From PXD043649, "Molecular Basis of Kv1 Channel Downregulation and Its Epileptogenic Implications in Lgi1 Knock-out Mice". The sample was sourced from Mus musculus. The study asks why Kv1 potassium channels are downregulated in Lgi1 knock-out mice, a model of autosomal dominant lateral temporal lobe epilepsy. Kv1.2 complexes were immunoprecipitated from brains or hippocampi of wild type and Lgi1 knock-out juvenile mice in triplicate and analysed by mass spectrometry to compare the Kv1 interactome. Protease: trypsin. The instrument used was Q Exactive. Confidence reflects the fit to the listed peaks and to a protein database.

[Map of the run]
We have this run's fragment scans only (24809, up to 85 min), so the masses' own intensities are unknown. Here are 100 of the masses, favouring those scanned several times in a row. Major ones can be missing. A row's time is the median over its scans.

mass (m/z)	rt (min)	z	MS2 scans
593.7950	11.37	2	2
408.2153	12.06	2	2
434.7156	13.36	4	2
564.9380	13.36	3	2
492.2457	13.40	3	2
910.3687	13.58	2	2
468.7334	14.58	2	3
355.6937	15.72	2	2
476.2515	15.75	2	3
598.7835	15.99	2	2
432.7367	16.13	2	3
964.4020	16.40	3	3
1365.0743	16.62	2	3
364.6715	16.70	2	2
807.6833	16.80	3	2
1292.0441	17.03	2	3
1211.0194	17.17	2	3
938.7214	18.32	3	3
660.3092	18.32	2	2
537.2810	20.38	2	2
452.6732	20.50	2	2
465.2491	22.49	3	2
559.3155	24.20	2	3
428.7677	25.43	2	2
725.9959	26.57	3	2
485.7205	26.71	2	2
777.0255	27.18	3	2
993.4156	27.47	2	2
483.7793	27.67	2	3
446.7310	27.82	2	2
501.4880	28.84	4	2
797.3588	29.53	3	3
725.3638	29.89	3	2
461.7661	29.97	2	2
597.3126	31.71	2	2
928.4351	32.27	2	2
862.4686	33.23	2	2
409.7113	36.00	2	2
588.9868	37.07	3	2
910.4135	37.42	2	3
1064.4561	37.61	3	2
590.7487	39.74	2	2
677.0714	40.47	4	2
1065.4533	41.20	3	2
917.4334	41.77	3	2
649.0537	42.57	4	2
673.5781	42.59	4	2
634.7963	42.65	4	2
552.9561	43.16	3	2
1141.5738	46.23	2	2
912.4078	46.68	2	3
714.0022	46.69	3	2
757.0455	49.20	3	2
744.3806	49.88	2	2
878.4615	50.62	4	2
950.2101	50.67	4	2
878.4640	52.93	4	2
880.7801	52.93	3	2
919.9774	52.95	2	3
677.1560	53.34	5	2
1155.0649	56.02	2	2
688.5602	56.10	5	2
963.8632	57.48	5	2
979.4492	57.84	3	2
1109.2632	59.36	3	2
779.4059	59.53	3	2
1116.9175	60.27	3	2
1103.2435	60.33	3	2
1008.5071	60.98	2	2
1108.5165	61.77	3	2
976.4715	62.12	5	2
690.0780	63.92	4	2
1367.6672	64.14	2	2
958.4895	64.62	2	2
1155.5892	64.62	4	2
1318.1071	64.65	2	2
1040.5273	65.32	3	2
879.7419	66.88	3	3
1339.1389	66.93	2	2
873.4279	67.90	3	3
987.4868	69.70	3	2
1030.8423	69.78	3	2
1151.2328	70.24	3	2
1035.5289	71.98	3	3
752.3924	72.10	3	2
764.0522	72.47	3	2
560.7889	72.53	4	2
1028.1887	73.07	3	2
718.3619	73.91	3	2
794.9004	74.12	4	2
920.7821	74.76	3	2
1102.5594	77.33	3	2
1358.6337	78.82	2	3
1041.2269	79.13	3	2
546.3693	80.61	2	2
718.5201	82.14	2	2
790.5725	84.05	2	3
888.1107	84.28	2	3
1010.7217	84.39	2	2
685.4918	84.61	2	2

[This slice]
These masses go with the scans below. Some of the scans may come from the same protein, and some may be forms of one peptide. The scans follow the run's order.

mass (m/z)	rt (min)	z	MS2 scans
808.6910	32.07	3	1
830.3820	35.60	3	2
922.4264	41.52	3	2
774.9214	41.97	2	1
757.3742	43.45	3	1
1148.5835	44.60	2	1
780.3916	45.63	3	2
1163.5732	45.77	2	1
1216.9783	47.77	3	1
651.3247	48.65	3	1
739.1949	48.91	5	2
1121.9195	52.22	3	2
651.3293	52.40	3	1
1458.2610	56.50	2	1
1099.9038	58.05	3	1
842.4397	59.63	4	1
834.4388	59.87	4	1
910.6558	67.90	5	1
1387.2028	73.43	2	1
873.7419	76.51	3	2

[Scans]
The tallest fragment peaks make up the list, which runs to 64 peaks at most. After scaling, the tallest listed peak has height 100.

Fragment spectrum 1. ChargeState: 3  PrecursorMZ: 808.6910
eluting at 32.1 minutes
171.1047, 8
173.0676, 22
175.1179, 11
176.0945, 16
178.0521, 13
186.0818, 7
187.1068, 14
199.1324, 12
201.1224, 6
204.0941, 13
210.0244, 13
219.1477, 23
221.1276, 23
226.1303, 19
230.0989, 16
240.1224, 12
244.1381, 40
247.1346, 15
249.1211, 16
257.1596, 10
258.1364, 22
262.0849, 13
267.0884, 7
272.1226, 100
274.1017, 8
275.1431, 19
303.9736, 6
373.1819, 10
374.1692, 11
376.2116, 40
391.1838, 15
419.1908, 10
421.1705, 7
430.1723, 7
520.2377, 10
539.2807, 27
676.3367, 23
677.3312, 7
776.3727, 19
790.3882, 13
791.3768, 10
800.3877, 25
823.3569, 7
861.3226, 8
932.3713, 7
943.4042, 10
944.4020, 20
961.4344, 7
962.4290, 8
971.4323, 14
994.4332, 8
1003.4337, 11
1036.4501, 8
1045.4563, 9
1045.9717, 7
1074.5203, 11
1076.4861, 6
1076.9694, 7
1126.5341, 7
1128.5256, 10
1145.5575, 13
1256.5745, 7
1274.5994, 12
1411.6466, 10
Ion assignments:
y2-H2O: 257.1596
b3: 272.1226
y3: 376.2116
b4: 419.1908
b5: 520.2377
y4: 539.2807
y5: 676.3367
y6: 790.3882
b16++: 943.4042
y15-NH3++: 944.4020
y16-CH4SO++: 971.4323
y16-H2O++: 994.4332
y16++: 1003.4337
y8: 1074.5203
y17++: 1076.9694
y9-NH3: 1128.5256
y9: 1145.5575
y10-H2O: 1256.5745
y10: 1274.5994
y11: 1411.6466
Interpretation: GDVFTC(+57.02)SVM(+15.99)HEAFHNHYTQK
Reliability: fair

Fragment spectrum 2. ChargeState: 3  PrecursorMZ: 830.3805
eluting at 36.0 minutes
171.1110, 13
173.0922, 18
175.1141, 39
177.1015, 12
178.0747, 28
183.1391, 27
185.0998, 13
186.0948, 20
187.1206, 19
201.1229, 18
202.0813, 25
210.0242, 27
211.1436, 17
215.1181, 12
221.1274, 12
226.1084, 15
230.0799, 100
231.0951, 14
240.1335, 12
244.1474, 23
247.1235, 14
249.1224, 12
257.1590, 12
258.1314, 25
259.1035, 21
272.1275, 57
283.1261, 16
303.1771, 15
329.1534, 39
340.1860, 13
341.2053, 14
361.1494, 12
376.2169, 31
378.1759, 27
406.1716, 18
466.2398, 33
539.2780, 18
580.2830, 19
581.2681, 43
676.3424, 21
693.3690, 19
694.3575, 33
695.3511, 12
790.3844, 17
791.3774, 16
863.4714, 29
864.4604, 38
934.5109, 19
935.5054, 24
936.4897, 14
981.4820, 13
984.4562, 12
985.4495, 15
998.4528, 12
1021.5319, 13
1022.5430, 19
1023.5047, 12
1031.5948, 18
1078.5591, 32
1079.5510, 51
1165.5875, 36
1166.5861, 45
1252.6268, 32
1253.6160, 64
Ion assignments:
y2-H2O: 257.1590
b3: 272.1275
y3: 376.2169
y4: 539.2780
y5: 676.3424
y6: 790.3844
y15++: 985.4495
y8-NH3: 1023.5047
Interpretation: GDVFTC(+57.02)WVM(+15.99)HEALHNHYTQK
Reliability: speculative

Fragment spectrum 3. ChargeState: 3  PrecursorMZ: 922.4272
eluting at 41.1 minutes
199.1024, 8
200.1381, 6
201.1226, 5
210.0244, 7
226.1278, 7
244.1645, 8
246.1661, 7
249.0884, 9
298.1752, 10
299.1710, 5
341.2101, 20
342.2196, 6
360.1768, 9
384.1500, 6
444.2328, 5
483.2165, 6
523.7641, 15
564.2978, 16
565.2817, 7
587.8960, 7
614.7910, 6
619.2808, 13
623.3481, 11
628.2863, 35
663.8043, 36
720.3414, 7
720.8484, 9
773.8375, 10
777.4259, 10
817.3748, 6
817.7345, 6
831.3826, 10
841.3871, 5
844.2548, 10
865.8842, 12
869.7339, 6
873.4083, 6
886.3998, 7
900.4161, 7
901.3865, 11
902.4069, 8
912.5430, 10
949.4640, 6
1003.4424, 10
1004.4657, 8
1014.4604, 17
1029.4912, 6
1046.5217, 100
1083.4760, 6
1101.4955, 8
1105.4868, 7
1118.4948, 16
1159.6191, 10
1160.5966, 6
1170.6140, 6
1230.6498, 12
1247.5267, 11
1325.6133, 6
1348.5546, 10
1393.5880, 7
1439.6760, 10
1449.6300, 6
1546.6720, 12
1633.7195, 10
Ion assignments: none made
Interpretation: unidentified

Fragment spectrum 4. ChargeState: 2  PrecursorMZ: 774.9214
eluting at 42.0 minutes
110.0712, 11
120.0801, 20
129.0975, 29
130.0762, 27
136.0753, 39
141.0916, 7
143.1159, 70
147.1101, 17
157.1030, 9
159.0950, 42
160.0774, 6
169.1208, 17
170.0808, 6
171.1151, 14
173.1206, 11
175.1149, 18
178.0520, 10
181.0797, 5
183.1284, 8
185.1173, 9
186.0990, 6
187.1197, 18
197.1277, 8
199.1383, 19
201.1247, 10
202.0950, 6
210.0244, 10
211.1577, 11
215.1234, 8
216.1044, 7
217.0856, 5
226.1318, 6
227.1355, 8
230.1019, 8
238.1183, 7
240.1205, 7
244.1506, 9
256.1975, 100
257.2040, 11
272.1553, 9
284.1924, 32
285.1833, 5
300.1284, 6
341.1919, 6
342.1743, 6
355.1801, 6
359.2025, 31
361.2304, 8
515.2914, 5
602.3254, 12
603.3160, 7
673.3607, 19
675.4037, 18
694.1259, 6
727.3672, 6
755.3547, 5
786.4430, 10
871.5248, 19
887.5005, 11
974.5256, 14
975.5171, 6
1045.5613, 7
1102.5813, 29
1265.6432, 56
Ion assignments:
Y immonium: 136.0753
a2: 143.1159
b2: 171.1151
internal VP: 197.1277
b3: 284.1924
y3-H2O: 341.1919
y3-NH3: 342.1743
y3: 359.2025
y5: 515.2914
y6: 602.3254
y7: 673.3607
y8: 786.4430
y10: 974.5256
y11: 1045.5613
y12: 1102.5813
y13: 1265.6432
Interpretation: GLIYGASTLASGVPSR
Reliability: fair

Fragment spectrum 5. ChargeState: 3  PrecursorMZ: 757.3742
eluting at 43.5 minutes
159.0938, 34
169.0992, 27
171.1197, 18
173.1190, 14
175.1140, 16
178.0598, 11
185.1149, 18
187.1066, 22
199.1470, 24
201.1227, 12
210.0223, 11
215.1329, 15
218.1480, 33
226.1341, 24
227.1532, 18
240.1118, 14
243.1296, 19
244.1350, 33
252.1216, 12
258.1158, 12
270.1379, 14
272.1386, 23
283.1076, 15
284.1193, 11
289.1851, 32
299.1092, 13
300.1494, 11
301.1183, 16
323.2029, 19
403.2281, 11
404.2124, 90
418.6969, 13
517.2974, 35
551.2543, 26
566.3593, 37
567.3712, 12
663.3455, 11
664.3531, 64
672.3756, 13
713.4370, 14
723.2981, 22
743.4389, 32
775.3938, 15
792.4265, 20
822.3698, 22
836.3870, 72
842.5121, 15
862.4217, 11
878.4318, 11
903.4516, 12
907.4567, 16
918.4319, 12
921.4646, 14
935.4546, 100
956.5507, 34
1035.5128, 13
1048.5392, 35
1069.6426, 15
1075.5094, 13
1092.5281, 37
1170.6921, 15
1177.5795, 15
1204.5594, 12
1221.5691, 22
Ion assignments:
b7++: 418.6969
b5: 551.2543
b7: 836.3870
a8: 907.4567
b8-NH3: 918.4319
b8: 935.4546
b9: 1048.5392
y10-H2O: 1075.5094
b10: 1177.5795
Interpretation: LGEHNID(+57.02)VLEGGEQFIDAEK
Reliability: speculative
From: RIKEN cDNA 1810009J06 gene (1810009J06Rik, Q9CPN7), if the peptide is right

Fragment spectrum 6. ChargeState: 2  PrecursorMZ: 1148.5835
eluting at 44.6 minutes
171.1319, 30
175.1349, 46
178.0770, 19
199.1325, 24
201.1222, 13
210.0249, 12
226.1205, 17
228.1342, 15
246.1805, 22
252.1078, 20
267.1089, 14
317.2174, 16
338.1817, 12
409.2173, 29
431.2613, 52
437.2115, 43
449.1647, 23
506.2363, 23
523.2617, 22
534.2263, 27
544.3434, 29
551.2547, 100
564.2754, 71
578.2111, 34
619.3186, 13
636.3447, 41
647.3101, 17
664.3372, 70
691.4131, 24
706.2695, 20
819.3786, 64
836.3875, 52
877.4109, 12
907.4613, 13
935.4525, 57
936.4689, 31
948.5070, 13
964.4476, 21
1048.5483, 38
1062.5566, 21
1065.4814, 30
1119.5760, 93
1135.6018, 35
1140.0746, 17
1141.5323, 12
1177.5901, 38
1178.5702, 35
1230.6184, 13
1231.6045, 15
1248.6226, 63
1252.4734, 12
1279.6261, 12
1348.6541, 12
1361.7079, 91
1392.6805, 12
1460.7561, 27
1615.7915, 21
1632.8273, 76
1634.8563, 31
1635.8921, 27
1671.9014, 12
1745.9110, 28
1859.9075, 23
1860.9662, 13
Ion assignments: none made
Interpretation: unassigned

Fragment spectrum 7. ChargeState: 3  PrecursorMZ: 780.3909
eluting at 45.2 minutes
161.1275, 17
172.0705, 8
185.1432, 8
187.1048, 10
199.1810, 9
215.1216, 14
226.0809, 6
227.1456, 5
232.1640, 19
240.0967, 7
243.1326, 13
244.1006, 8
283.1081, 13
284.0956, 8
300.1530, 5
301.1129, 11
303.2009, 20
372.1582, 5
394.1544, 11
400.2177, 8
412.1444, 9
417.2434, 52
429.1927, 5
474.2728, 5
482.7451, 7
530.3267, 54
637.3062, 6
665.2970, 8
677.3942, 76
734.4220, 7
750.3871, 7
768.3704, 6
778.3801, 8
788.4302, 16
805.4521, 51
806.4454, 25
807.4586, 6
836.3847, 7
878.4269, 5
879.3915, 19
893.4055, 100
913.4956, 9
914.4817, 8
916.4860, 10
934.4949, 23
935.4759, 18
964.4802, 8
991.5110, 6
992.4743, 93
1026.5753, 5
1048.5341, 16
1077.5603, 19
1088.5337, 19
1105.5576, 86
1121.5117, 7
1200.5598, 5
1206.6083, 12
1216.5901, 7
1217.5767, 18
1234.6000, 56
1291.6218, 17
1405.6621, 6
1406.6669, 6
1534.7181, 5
Ion assignments:
b12-H2O++: 637.3062
y17++: 992.4743
a10: 1077.5603
b10-NH3: 1088.5337
b10: 1105.5576
a11: 1206.6083
b11-H2O: 1216.5901
b11-NH3: 1217.5767
b11: 1234.6000
b12: 1291.6218
Interpretation: GK(+57.02)LFDSTIADEGTWTLEDRK
Reliability: speculative
Other candidates: (+57.02)-GKLFDSTIADEGTWTLEDRK, speculative; GKLFDSTIAD(+57.02)EGTWTLEDRK, speculative
Positional isomers that this scan does not fully resolve.
From: NudC domain-containing protein 2 (Nudcd2, Q9CQ48), if the peptide is right

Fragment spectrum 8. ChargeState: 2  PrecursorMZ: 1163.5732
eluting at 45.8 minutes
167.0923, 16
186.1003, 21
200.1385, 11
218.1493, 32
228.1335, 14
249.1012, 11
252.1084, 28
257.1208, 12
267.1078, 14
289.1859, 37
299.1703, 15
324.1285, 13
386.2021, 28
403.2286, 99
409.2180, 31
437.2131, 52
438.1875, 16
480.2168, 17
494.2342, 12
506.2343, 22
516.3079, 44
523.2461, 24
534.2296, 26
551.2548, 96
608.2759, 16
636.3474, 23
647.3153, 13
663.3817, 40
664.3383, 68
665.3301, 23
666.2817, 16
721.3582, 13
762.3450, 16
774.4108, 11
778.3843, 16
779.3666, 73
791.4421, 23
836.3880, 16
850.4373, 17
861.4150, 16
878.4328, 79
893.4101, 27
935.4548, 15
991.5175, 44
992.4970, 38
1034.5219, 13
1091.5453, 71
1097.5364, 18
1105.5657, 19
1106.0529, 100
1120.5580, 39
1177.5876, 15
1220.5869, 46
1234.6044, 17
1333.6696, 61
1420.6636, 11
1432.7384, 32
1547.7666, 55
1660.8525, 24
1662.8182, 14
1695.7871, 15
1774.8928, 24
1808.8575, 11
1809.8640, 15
Ion assignments:
internal GEH: 324.1285
a4: 409.2180
b4: 437.2131
internal HNID: 480.2168
internal EHNI: 494.2342
b5-NH3: 534.2296
b5: 551.2548
a6: 636.3474
b6-NH3: 647.3153
b6: 664.3383
b7-NH3: 762.3450
b7: 779.3666
a8: 850.4373
b8-NH3: 861.4150
b8: 878.4328
b9: 991.5175
b10: 1120.5580
b11: 1177.5876
b12: 1234.6044
y15: 1662.8182
Interpretation: LGEHNIDVLEGGEQFIDAEKI
Reliability: good
From: RIKEN cDNA 1810009J06 gene (1810009J06Rik, Q9CPN7)

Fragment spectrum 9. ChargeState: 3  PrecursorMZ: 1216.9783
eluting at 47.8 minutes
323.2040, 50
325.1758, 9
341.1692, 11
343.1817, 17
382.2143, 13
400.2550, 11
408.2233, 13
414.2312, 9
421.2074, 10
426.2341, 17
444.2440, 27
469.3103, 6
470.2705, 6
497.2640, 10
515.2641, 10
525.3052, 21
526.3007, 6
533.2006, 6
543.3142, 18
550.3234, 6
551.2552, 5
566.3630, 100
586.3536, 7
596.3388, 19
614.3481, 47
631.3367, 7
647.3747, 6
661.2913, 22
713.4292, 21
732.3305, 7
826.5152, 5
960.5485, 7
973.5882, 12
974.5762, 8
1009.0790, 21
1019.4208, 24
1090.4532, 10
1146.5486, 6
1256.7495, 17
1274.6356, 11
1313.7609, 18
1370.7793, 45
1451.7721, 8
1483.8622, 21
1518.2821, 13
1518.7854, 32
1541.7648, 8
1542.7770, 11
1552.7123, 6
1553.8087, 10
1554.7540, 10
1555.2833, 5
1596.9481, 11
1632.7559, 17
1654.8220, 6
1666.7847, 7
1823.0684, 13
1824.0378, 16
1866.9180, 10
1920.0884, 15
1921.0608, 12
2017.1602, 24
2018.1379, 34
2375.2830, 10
Ion assignments:
internal PPK: 323.2040
internal KTVA: 400.2550
internal SKPT: 414.2312
internal PPPE: 421.2074
b4-H2O: 426.2341
b4: 444.2440
y4: 469.3103
b5-H2O: 525.3052
internal PSTC(+57.02)S: 533.2006
b5: 543.3142
internal PPELL: 550.3234
y5: 566.3630
a6: 586.3536
b6-H2O: 596.3388
b6: 614.3481
internal PPPELL: 647.3747
internal PSTC(+57.02)SK: 661.2913
y6: 713.4292
y7: 826.5152
y18++: 960.5485
y8: 973.5882
y19++: 1009.0790
b11: 1146.5486
y11: 1256.7495
b12: 1274.6356
y12: 1313.7609
y13: 1370.7793
y14: 1483.8622
y28++: 1518.2821
y28++ 13C: 1518.7854
y29++: 1553.8087
y15: 1596.9481
b15: 1632.7559
y17: 1823.0684
y18: 1920.0884
y19: 2017.1602
y22: 2375.2830
Interpretation: VDKTVAPSTC(+57.02)SKPTC(+57.02)PPPELLGGPSVFIFPPKPK
Reliability: firm

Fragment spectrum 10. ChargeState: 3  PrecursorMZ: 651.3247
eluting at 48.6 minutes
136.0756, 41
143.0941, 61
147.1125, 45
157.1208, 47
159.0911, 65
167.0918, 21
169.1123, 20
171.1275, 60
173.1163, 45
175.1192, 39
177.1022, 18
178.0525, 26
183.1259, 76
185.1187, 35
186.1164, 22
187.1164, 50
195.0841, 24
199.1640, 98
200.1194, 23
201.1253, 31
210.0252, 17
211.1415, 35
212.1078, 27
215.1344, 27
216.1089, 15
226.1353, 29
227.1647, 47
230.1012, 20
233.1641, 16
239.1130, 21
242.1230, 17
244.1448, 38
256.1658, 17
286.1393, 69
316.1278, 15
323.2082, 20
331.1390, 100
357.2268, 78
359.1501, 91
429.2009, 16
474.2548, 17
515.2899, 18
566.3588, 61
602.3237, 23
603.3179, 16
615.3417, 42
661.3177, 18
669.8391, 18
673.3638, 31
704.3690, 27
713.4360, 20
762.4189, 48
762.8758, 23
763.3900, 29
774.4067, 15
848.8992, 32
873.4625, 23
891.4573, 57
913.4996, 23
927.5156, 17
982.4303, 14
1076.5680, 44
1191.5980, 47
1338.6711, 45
Ion assignments:
y1: 147.1125
W immonium: 159.0911
b3: 256.1658
y6: 615.3417
y12-NH3++: 661.3177
y12++: 669.8391
y7: 762.4189
y13++: 762.8758
y14++: 848.8992
y8: 891.4573
y10: 1076.5680
y11: 1191.5980
y12: 1338.6711
Interpretation: AAID(+57.02)WFDGKEFSGNPIK
Reliability: good
From: RNA-binding protein FUS (Fus, P56959)

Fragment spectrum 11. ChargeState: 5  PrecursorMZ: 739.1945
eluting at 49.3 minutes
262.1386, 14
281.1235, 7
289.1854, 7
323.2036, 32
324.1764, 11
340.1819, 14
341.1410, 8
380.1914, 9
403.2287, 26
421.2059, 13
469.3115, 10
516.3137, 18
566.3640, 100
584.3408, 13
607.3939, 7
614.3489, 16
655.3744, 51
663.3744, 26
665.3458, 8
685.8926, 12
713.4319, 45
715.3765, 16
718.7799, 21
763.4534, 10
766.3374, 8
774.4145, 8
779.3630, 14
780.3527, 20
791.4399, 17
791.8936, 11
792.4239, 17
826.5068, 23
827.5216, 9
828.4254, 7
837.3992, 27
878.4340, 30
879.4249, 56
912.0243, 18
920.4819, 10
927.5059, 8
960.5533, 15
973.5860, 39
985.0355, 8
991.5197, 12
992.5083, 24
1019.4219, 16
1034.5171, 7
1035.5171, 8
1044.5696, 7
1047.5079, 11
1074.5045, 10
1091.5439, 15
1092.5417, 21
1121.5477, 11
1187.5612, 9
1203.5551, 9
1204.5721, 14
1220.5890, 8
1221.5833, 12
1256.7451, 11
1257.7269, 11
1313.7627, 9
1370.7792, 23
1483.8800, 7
Ion assignments: none made
Interpretation: unknown

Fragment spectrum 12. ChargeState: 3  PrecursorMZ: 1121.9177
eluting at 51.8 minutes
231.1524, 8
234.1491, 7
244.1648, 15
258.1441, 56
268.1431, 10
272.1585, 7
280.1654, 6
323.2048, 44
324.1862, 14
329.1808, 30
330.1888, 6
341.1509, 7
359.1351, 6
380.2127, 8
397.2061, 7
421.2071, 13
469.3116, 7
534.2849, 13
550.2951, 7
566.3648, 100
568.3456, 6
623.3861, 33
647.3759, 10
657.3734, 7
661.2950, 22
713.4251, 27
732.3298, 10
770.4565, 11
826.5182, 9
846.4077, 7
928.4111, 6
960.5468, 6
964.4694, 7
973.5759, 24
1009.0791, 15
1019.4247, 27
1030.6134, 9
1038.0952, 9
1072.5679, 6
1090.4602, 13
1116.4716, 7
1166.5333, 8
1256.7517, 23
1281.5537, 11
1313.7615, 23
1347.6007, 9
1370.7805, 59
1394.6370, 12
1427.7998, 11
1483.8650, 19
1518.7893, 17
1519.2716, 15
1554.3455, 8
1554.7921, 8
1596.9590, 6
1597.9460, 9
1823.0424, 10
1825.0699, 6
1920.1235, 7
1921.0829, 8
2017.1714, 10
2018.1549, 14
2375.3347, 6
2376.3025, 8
Relative to scan 9, this peptide measures about 285.18 Da lighter. The peaks in common include that scan's y8, y12, y13, y14, y15, y17, y18++ and y19++. Moved by the same mass: scan 9's b15 to 1347.6007 (b12 here).
Ion assignments:
y2: 244.1648
b2: 258.1441
internal PPK: 323.2048
b3: 329.1808
internal PTC(+57.02): 359.1351
internal PPPE: 421.2071
y4: 469.3116
y5: 566.3648
internal PPPELL: 647.3759
internal PSTC(+57.02)SK: 661.2950
y6: 713.4251
y7: 826.5182
y18++: 960.5468
y8: 973.5759
y19++: 1009.0791
y12: 1313.7615
b12: 1347.6007
y13: 1370.7805
y14: 1483.8650
y15: 1596.9590
y17: 1823.0424
Interpretation: (+57.02)-TVAPSTC(+57.02)SKPTC(+57.02)PPPELLGGPSVFIFPPKPK
Reliability: fair

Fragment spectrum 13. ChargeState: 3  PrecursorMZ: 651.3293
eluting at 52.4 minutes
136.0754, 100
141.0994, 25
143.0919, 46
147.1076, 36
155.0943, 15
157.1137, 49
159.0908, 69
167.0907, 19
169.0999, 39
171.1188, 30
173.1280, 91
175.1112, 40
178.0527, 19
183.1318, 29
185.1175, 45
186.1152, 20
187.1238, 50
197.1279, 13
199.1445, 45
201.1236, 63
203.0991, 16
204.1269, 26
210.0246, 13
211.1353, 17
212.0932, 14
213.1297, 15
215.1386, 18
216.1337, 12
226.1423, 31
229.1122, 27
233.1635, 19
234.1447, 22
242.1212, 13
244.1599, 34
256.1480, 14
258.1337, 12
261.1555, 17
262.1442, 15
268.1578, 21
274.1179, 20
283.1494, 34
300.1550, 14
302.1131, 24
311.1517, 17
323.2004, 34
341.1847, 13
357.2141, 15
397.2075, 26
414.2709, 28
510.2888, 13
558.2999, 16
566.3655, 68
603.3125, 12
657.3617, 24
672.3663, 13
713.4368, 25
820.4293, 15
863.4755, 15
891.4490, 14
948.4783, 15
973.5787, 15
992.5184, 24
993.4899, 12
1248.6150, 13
Ion assignments:
W immonium: 159.0908
y4-NH3++: 256.1480
y3: 414.2709
y10-H2O++: 558.2999
y6: 672.3663
y8: 948.4783
y11: 1248.6150
Interpretation: AAIDWFDGKEFSGNPIK(+57.02)
Reliability: speculative
From: RNA-binding protein FUS (Fus, P56959), if the peptide is right

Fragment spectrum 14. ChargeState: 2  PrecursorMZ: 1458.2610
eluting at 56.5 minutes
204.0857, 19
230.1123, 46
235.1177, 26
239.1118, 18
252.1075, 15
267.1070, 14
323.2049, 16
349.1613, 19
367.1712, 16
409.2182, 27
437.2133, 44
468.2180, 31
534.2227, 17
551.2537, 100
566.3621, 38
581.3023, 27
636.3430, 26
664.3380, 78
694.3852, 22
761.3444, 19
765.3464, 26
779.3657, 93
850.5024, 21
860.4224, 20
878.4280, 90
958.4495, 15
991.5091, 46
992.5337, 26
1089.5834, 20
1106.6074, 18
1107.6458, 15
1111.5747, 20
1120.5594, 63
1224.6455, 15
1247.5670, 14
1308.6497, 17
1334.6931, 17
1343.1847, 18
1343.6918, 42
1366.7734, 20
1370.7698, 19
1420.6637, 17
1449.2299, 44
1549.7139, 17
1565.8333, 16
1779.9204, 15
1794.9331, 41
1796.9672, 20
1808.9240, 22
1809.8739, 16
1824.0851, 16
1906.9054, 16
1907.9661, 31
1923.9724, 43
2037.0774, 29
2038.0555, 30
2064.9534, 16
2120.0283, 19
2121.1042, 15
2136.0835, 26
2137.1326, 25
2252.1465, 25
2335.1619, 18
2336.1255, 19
Ion assignments:
internal HP: 235.1177
internal EH-CO: 239.1118
internal HN: 252.1075
internal EH: 267.1070
a4: 409.2182
b4: 437.2133
b5-NH3: 534.2227
b5: 551.2537
a6: 636.3430
b6: 664.3380
b7-H2O: 761.3444
b7: 779.3657
b8-H2O: 860.4224
b8: 878.4280
b9: 991.5091
y10-NH3: 1089.5834
y10: 1106.6074
b10: 1120.5594
y12: 1366.7734
b13: 1420.6637
p-NH3++: 1449.2299
y16: 1794.9331
b17-NH3: 1906.9054
y17: 1923.9724
y18: 2037.0774
Interpretation: LGEHNIN(+0.98)VLEGNEQFIDAANIIKHPK with an M+1 precursor
Reliability: good
From: trypsin (Try10, Q792Z1)

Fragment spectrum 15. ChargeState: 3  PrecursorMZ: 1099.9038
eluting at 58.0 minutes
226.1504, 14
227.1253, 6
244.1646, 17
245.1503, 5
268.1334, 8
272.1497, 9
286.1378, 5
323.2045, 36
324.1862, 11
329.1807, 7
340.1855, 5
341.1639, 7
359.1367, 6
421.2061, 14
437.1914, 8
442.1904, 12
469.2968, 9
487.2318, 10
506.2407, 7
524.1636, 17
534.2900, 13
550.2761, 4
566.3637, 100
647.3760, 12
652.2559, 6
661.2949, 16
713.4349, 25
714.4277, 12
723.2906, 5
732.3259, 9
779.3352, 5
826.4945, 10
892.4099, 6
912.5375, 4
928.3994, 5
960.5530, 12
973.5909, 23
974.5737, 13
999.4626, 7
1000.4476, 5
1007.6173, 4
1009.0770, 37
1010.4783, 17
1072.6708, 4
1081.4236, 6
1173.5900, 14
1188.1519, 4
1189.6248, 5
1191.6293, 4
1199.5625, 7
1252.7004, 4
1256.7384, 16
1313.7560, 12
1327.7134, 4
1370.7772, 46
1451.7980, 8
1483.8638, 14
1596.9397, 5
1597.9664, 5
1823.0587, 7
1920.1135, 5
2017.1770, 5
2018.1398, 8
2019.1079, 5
Ion assignments:
y2: 244.1646
internal PST: 286.1378
internal PEL: 340.1855
internal PTC(+57.02): 359.1367
internal PPPE: 421.2061
internal KPTC(+57.02): 487.2318
internal PSTC(+47.98)S: 524.1636
internal PPPEL: 534.2900
y5: 566.3637
internal PPPELL: 647.3760
internal PSTC(+47.98)SK: 652.2559
y6: 713.4349
y18++: 960.5530
y8: 973.5909
y19++: 1009.0770
y9: 1072.6708
y22++: 1188.1519
y11: 1256.7384
y12: 1313.7560
y13: 1370.7772
y14: 1483.8638
y15: 1596.9397
y17: 1823.0587
y18: 1920.1135
y19: 2017.1770
Interpretation: TVAPSTC(+47.98)SKPTC(+57.02)PPPELLGGPSVFIFPPKPK
Reliability: speculative

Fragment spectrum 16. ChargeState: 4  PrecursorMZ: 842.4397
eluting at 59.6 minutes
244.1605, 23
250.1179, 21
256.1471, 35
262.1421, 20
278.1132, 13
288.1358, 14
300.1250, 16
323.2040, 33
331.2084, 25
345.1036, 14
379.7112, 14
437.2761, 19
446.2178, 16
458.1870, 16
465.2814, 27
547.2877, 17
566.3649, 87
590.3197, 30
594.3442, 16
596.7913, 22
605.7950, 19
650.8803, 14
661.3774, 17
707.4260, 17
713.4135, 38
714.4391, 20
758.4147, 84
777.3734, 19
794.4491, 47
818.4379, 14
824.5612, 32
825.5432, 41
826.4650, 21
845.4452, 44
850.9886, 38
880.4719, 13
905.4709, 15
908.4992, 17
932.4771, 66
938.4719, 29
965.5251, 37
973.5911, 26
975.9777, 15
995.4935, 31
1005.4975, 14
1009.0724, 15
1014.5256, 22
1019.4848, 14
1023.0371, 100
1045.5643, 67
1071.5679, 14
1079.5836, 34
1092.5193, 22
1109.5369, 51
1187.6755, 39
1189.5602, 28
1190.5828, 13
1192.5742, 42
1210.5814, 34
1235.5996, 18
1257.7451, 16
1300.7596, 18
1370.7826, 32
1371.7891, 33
Ion assignments:
internal DND: 345.1036
y7++: 379.7112
internal LDND: 458.1870
b4: 465.2814
y5: 590.3197
b11-NH3++: 596.7913
y7: 758.4147
y14++: 794.4491
y8: 845.4452
y15++: 850.9886
y16++: 908.4992
y9: 932.4771
y17++: 965.5251
y18-NH3++: 1014.5256
y18++: 1023.0371
y10: 1045.5643
y19++: 1079.5836
b11-NH3: 1192.5742
Interpretation: IITHPNFNGNTLDNDIMLIK(+57.02)LSSPATLNSR
Reliability: speculative
Other candidates: IITHPNFNGNTLDNDIM(+57.02)LIKLSSPATLNSR, speculative
Positional isomers that this scan does not fully resolve.
From: Trypsin (P00761, Sus scrofa), a common contaminant, if the peptide is right

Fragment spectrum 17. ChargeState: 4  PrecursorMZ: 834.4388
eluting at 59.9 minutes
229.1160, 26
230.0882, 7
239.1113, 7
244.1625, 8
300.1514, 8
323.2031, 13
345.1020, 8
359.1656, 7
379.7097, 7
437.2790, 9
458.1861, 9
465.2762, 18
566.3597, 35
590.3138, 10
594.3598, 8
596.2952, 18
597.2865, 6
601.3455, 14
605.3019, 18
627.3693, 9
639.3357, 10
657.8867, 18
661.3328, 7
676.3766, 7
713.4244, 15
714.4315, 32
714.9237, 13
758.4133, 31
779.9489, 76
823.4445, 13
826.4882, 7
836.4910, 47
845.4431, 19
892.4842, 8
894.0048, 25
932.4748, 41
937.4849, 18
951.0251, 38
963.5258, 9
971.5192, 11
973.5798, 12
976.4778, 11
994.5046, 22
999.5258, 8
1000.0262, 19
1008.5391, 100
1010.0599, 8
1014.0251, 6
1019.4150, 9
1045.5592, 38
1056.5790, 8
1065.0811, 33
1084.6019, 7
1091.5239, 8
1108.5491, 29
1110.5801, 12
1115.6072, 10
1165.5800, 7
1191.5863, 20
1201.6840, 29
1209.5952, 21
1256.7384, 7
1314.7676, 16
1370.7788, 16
Ion assignments:
b2: 229.1160
y2: 244.1625
b3: 300.1514
y5: 566.3597
y6: 713.4244
y8: 973.5798
y11: 1256.7384
y13: 1370.7788
Interpretation: (+27.99)-TVAPSTC(+57.02)SKPTC(+57.02)PPPELLGGPSVFIFPPKPK
Reliability: speculative
Other candidates: T(+27.99)VAPSTC(+57.02)SKPTC(+57.02)PPPELLGGPSVFIFPPKPK, speculative
Positional isomers that this scan does not fully resolve.

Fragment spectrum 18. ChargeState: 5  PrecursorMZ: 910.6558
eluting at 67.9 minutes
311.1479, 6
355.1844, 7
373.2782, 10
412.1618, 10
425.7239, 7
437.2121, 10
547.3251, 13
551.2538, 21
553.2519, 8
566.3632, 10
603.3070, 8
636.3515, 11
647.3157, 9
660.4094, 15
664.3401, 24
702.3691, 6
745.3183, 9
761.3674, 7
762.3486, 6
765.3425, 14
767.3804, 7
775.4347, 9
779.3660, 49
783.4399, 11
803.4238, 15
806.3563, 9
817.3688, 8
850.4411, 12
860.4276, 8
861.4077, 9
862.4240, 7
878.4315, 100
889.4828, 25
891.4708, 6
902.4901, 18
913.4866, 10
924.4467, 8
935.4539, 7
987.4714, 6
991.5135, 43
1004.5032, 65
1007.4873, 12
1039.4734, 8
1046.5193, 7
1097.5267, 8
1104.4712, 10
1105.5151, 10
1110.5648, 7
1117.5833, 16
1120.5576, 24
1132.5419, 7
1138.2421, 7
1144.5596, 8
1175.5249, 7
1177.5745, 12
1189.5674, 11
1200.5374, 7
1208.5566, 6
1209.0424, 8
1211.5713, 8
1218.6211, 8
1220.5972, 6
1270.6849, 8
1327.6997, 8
Ion assignments: none made
Interpretation: no reliable match

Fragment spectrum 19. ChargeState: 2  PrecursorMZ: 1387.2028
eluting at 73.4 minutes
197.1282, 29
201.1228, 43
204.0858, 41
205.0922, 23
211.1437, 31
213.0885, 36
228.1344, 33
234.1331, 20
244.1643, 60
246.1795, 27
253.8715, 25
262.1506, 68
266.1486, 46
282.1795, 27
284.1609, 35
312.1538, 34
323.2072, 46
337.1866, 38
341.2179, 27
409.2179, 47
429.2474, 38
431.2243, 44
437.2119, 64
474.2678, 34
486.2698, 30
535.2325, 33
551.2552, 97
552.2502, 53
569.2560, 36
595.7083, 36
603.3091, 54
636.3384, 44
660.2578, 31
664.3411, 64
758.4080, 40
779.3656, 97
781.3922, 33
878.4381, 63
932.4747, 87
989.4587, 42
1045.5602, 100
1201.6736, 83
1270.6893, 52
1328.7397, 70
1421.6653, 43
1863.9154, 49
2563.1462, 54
Ion assignments: none made
Interpretation: not identified

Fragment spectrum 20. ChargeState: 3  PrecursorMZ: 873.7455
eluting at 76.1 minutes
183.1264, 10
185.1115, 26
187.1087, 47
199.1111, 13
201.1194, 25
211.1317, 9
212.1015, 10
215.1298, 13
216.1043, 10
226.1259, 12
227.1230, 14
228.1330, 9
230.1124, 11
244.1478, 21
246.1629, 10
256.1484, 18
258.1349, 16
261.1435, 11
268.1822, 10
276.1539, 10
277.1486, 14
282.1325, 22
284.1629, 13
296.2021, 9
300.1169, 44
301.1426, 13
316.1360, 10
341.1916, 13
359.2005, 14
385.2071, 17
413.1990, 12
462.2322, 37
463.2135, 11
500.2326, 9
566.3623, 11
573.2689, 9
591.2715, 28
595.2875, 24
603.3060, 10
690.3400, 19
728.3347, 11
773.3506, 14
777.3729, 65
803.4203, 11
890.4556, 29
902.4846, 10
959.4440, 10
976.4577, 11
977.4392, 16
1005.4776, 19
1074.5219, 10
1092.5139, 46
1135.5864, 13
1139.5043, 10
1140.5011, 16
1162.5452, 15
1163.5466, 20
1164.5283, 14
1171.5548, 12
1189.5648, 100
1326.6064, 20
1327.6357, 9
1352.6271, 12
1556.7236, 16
Ion assignments: none made
Interpretation: unknown

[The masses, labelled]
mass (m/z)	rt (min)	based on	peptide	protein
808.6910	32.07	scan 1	GDVFTC(+57.02)SVM(+15.99)HEAFHNHYTQK (uncertain)	-
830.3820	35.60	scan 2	GDVFTC(+57.02)WVM(+15.99)HEALHNHYTQK (only a guess)	-
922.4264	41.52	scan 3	no label	-
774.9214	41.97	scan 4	GLIYGASTLASGVPSR (uncertain)	-
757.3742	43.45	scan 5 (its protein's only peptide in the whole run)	LGEHNID(+57.02)VLEGGEQFIDAEK (only a guess)	RIKEN cDNA 1810009J06 gene (Q9CPN7), if the peptide is right (rests on one peptide)
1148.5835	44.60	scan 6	no label	-
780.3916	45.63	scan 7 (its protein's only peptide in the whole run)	GK(+57.02)LFDSTIADEGTWTLEDRK (only a guess)	Nudcd2, if the peptide is right (rests on one peptide)
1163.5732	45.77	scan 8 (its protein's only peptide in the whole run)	LGEHNIDVLEGGEQFIDAEKI	RIKEN cDNA 1810009J06 gene (Q9CPN7) (rests on one peptide)
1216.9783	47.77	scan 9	VDKTVAPSTC(+57.02)SKPTC(+57.02)PPPELLGGPSVFIFPPKPK	-
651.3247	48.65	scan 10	AAID(+57.02)WFDGKEFSGNPIK	Fus
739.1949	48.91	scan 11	no label	-
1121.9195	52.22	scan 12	(+57.02)-TVAPSTC(+57.02)SKPTC(+57.02)PPPELLGGPSVFIFPPKPK (uncertain)	-
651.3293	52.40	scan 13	AAIDWFDGKEFSGNPIK(+57.02) (only a guess)	Fus, if the peptide is right
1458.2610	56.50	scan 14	LGEHNIN(+0.98)VLEGNEQFIDAANIIKHPK with an M+1 precursor	Try10
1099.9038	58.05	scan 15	TVAPSTC(+47.98)SKPTC(+57.02)PPPELLGGPSVFIFPPKPK (only a guess)	-
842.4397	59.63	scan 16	IITHPNFNGNTLDNDIMLIK(+57.02)LSSPATLNSR (only a guess)	Trypsin (P00761) of Sus scrofa, a contaminant, if the peptide is right
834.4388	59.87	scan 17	(+27.99)-TVAPSTC(+57.02)SKPTC(+57.02)PPPELLGGPSVFIFPPKPK (only a guess)	-
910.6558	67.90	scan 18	no label	-
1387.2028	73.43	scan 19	no label	-
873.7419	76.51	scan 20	no label	-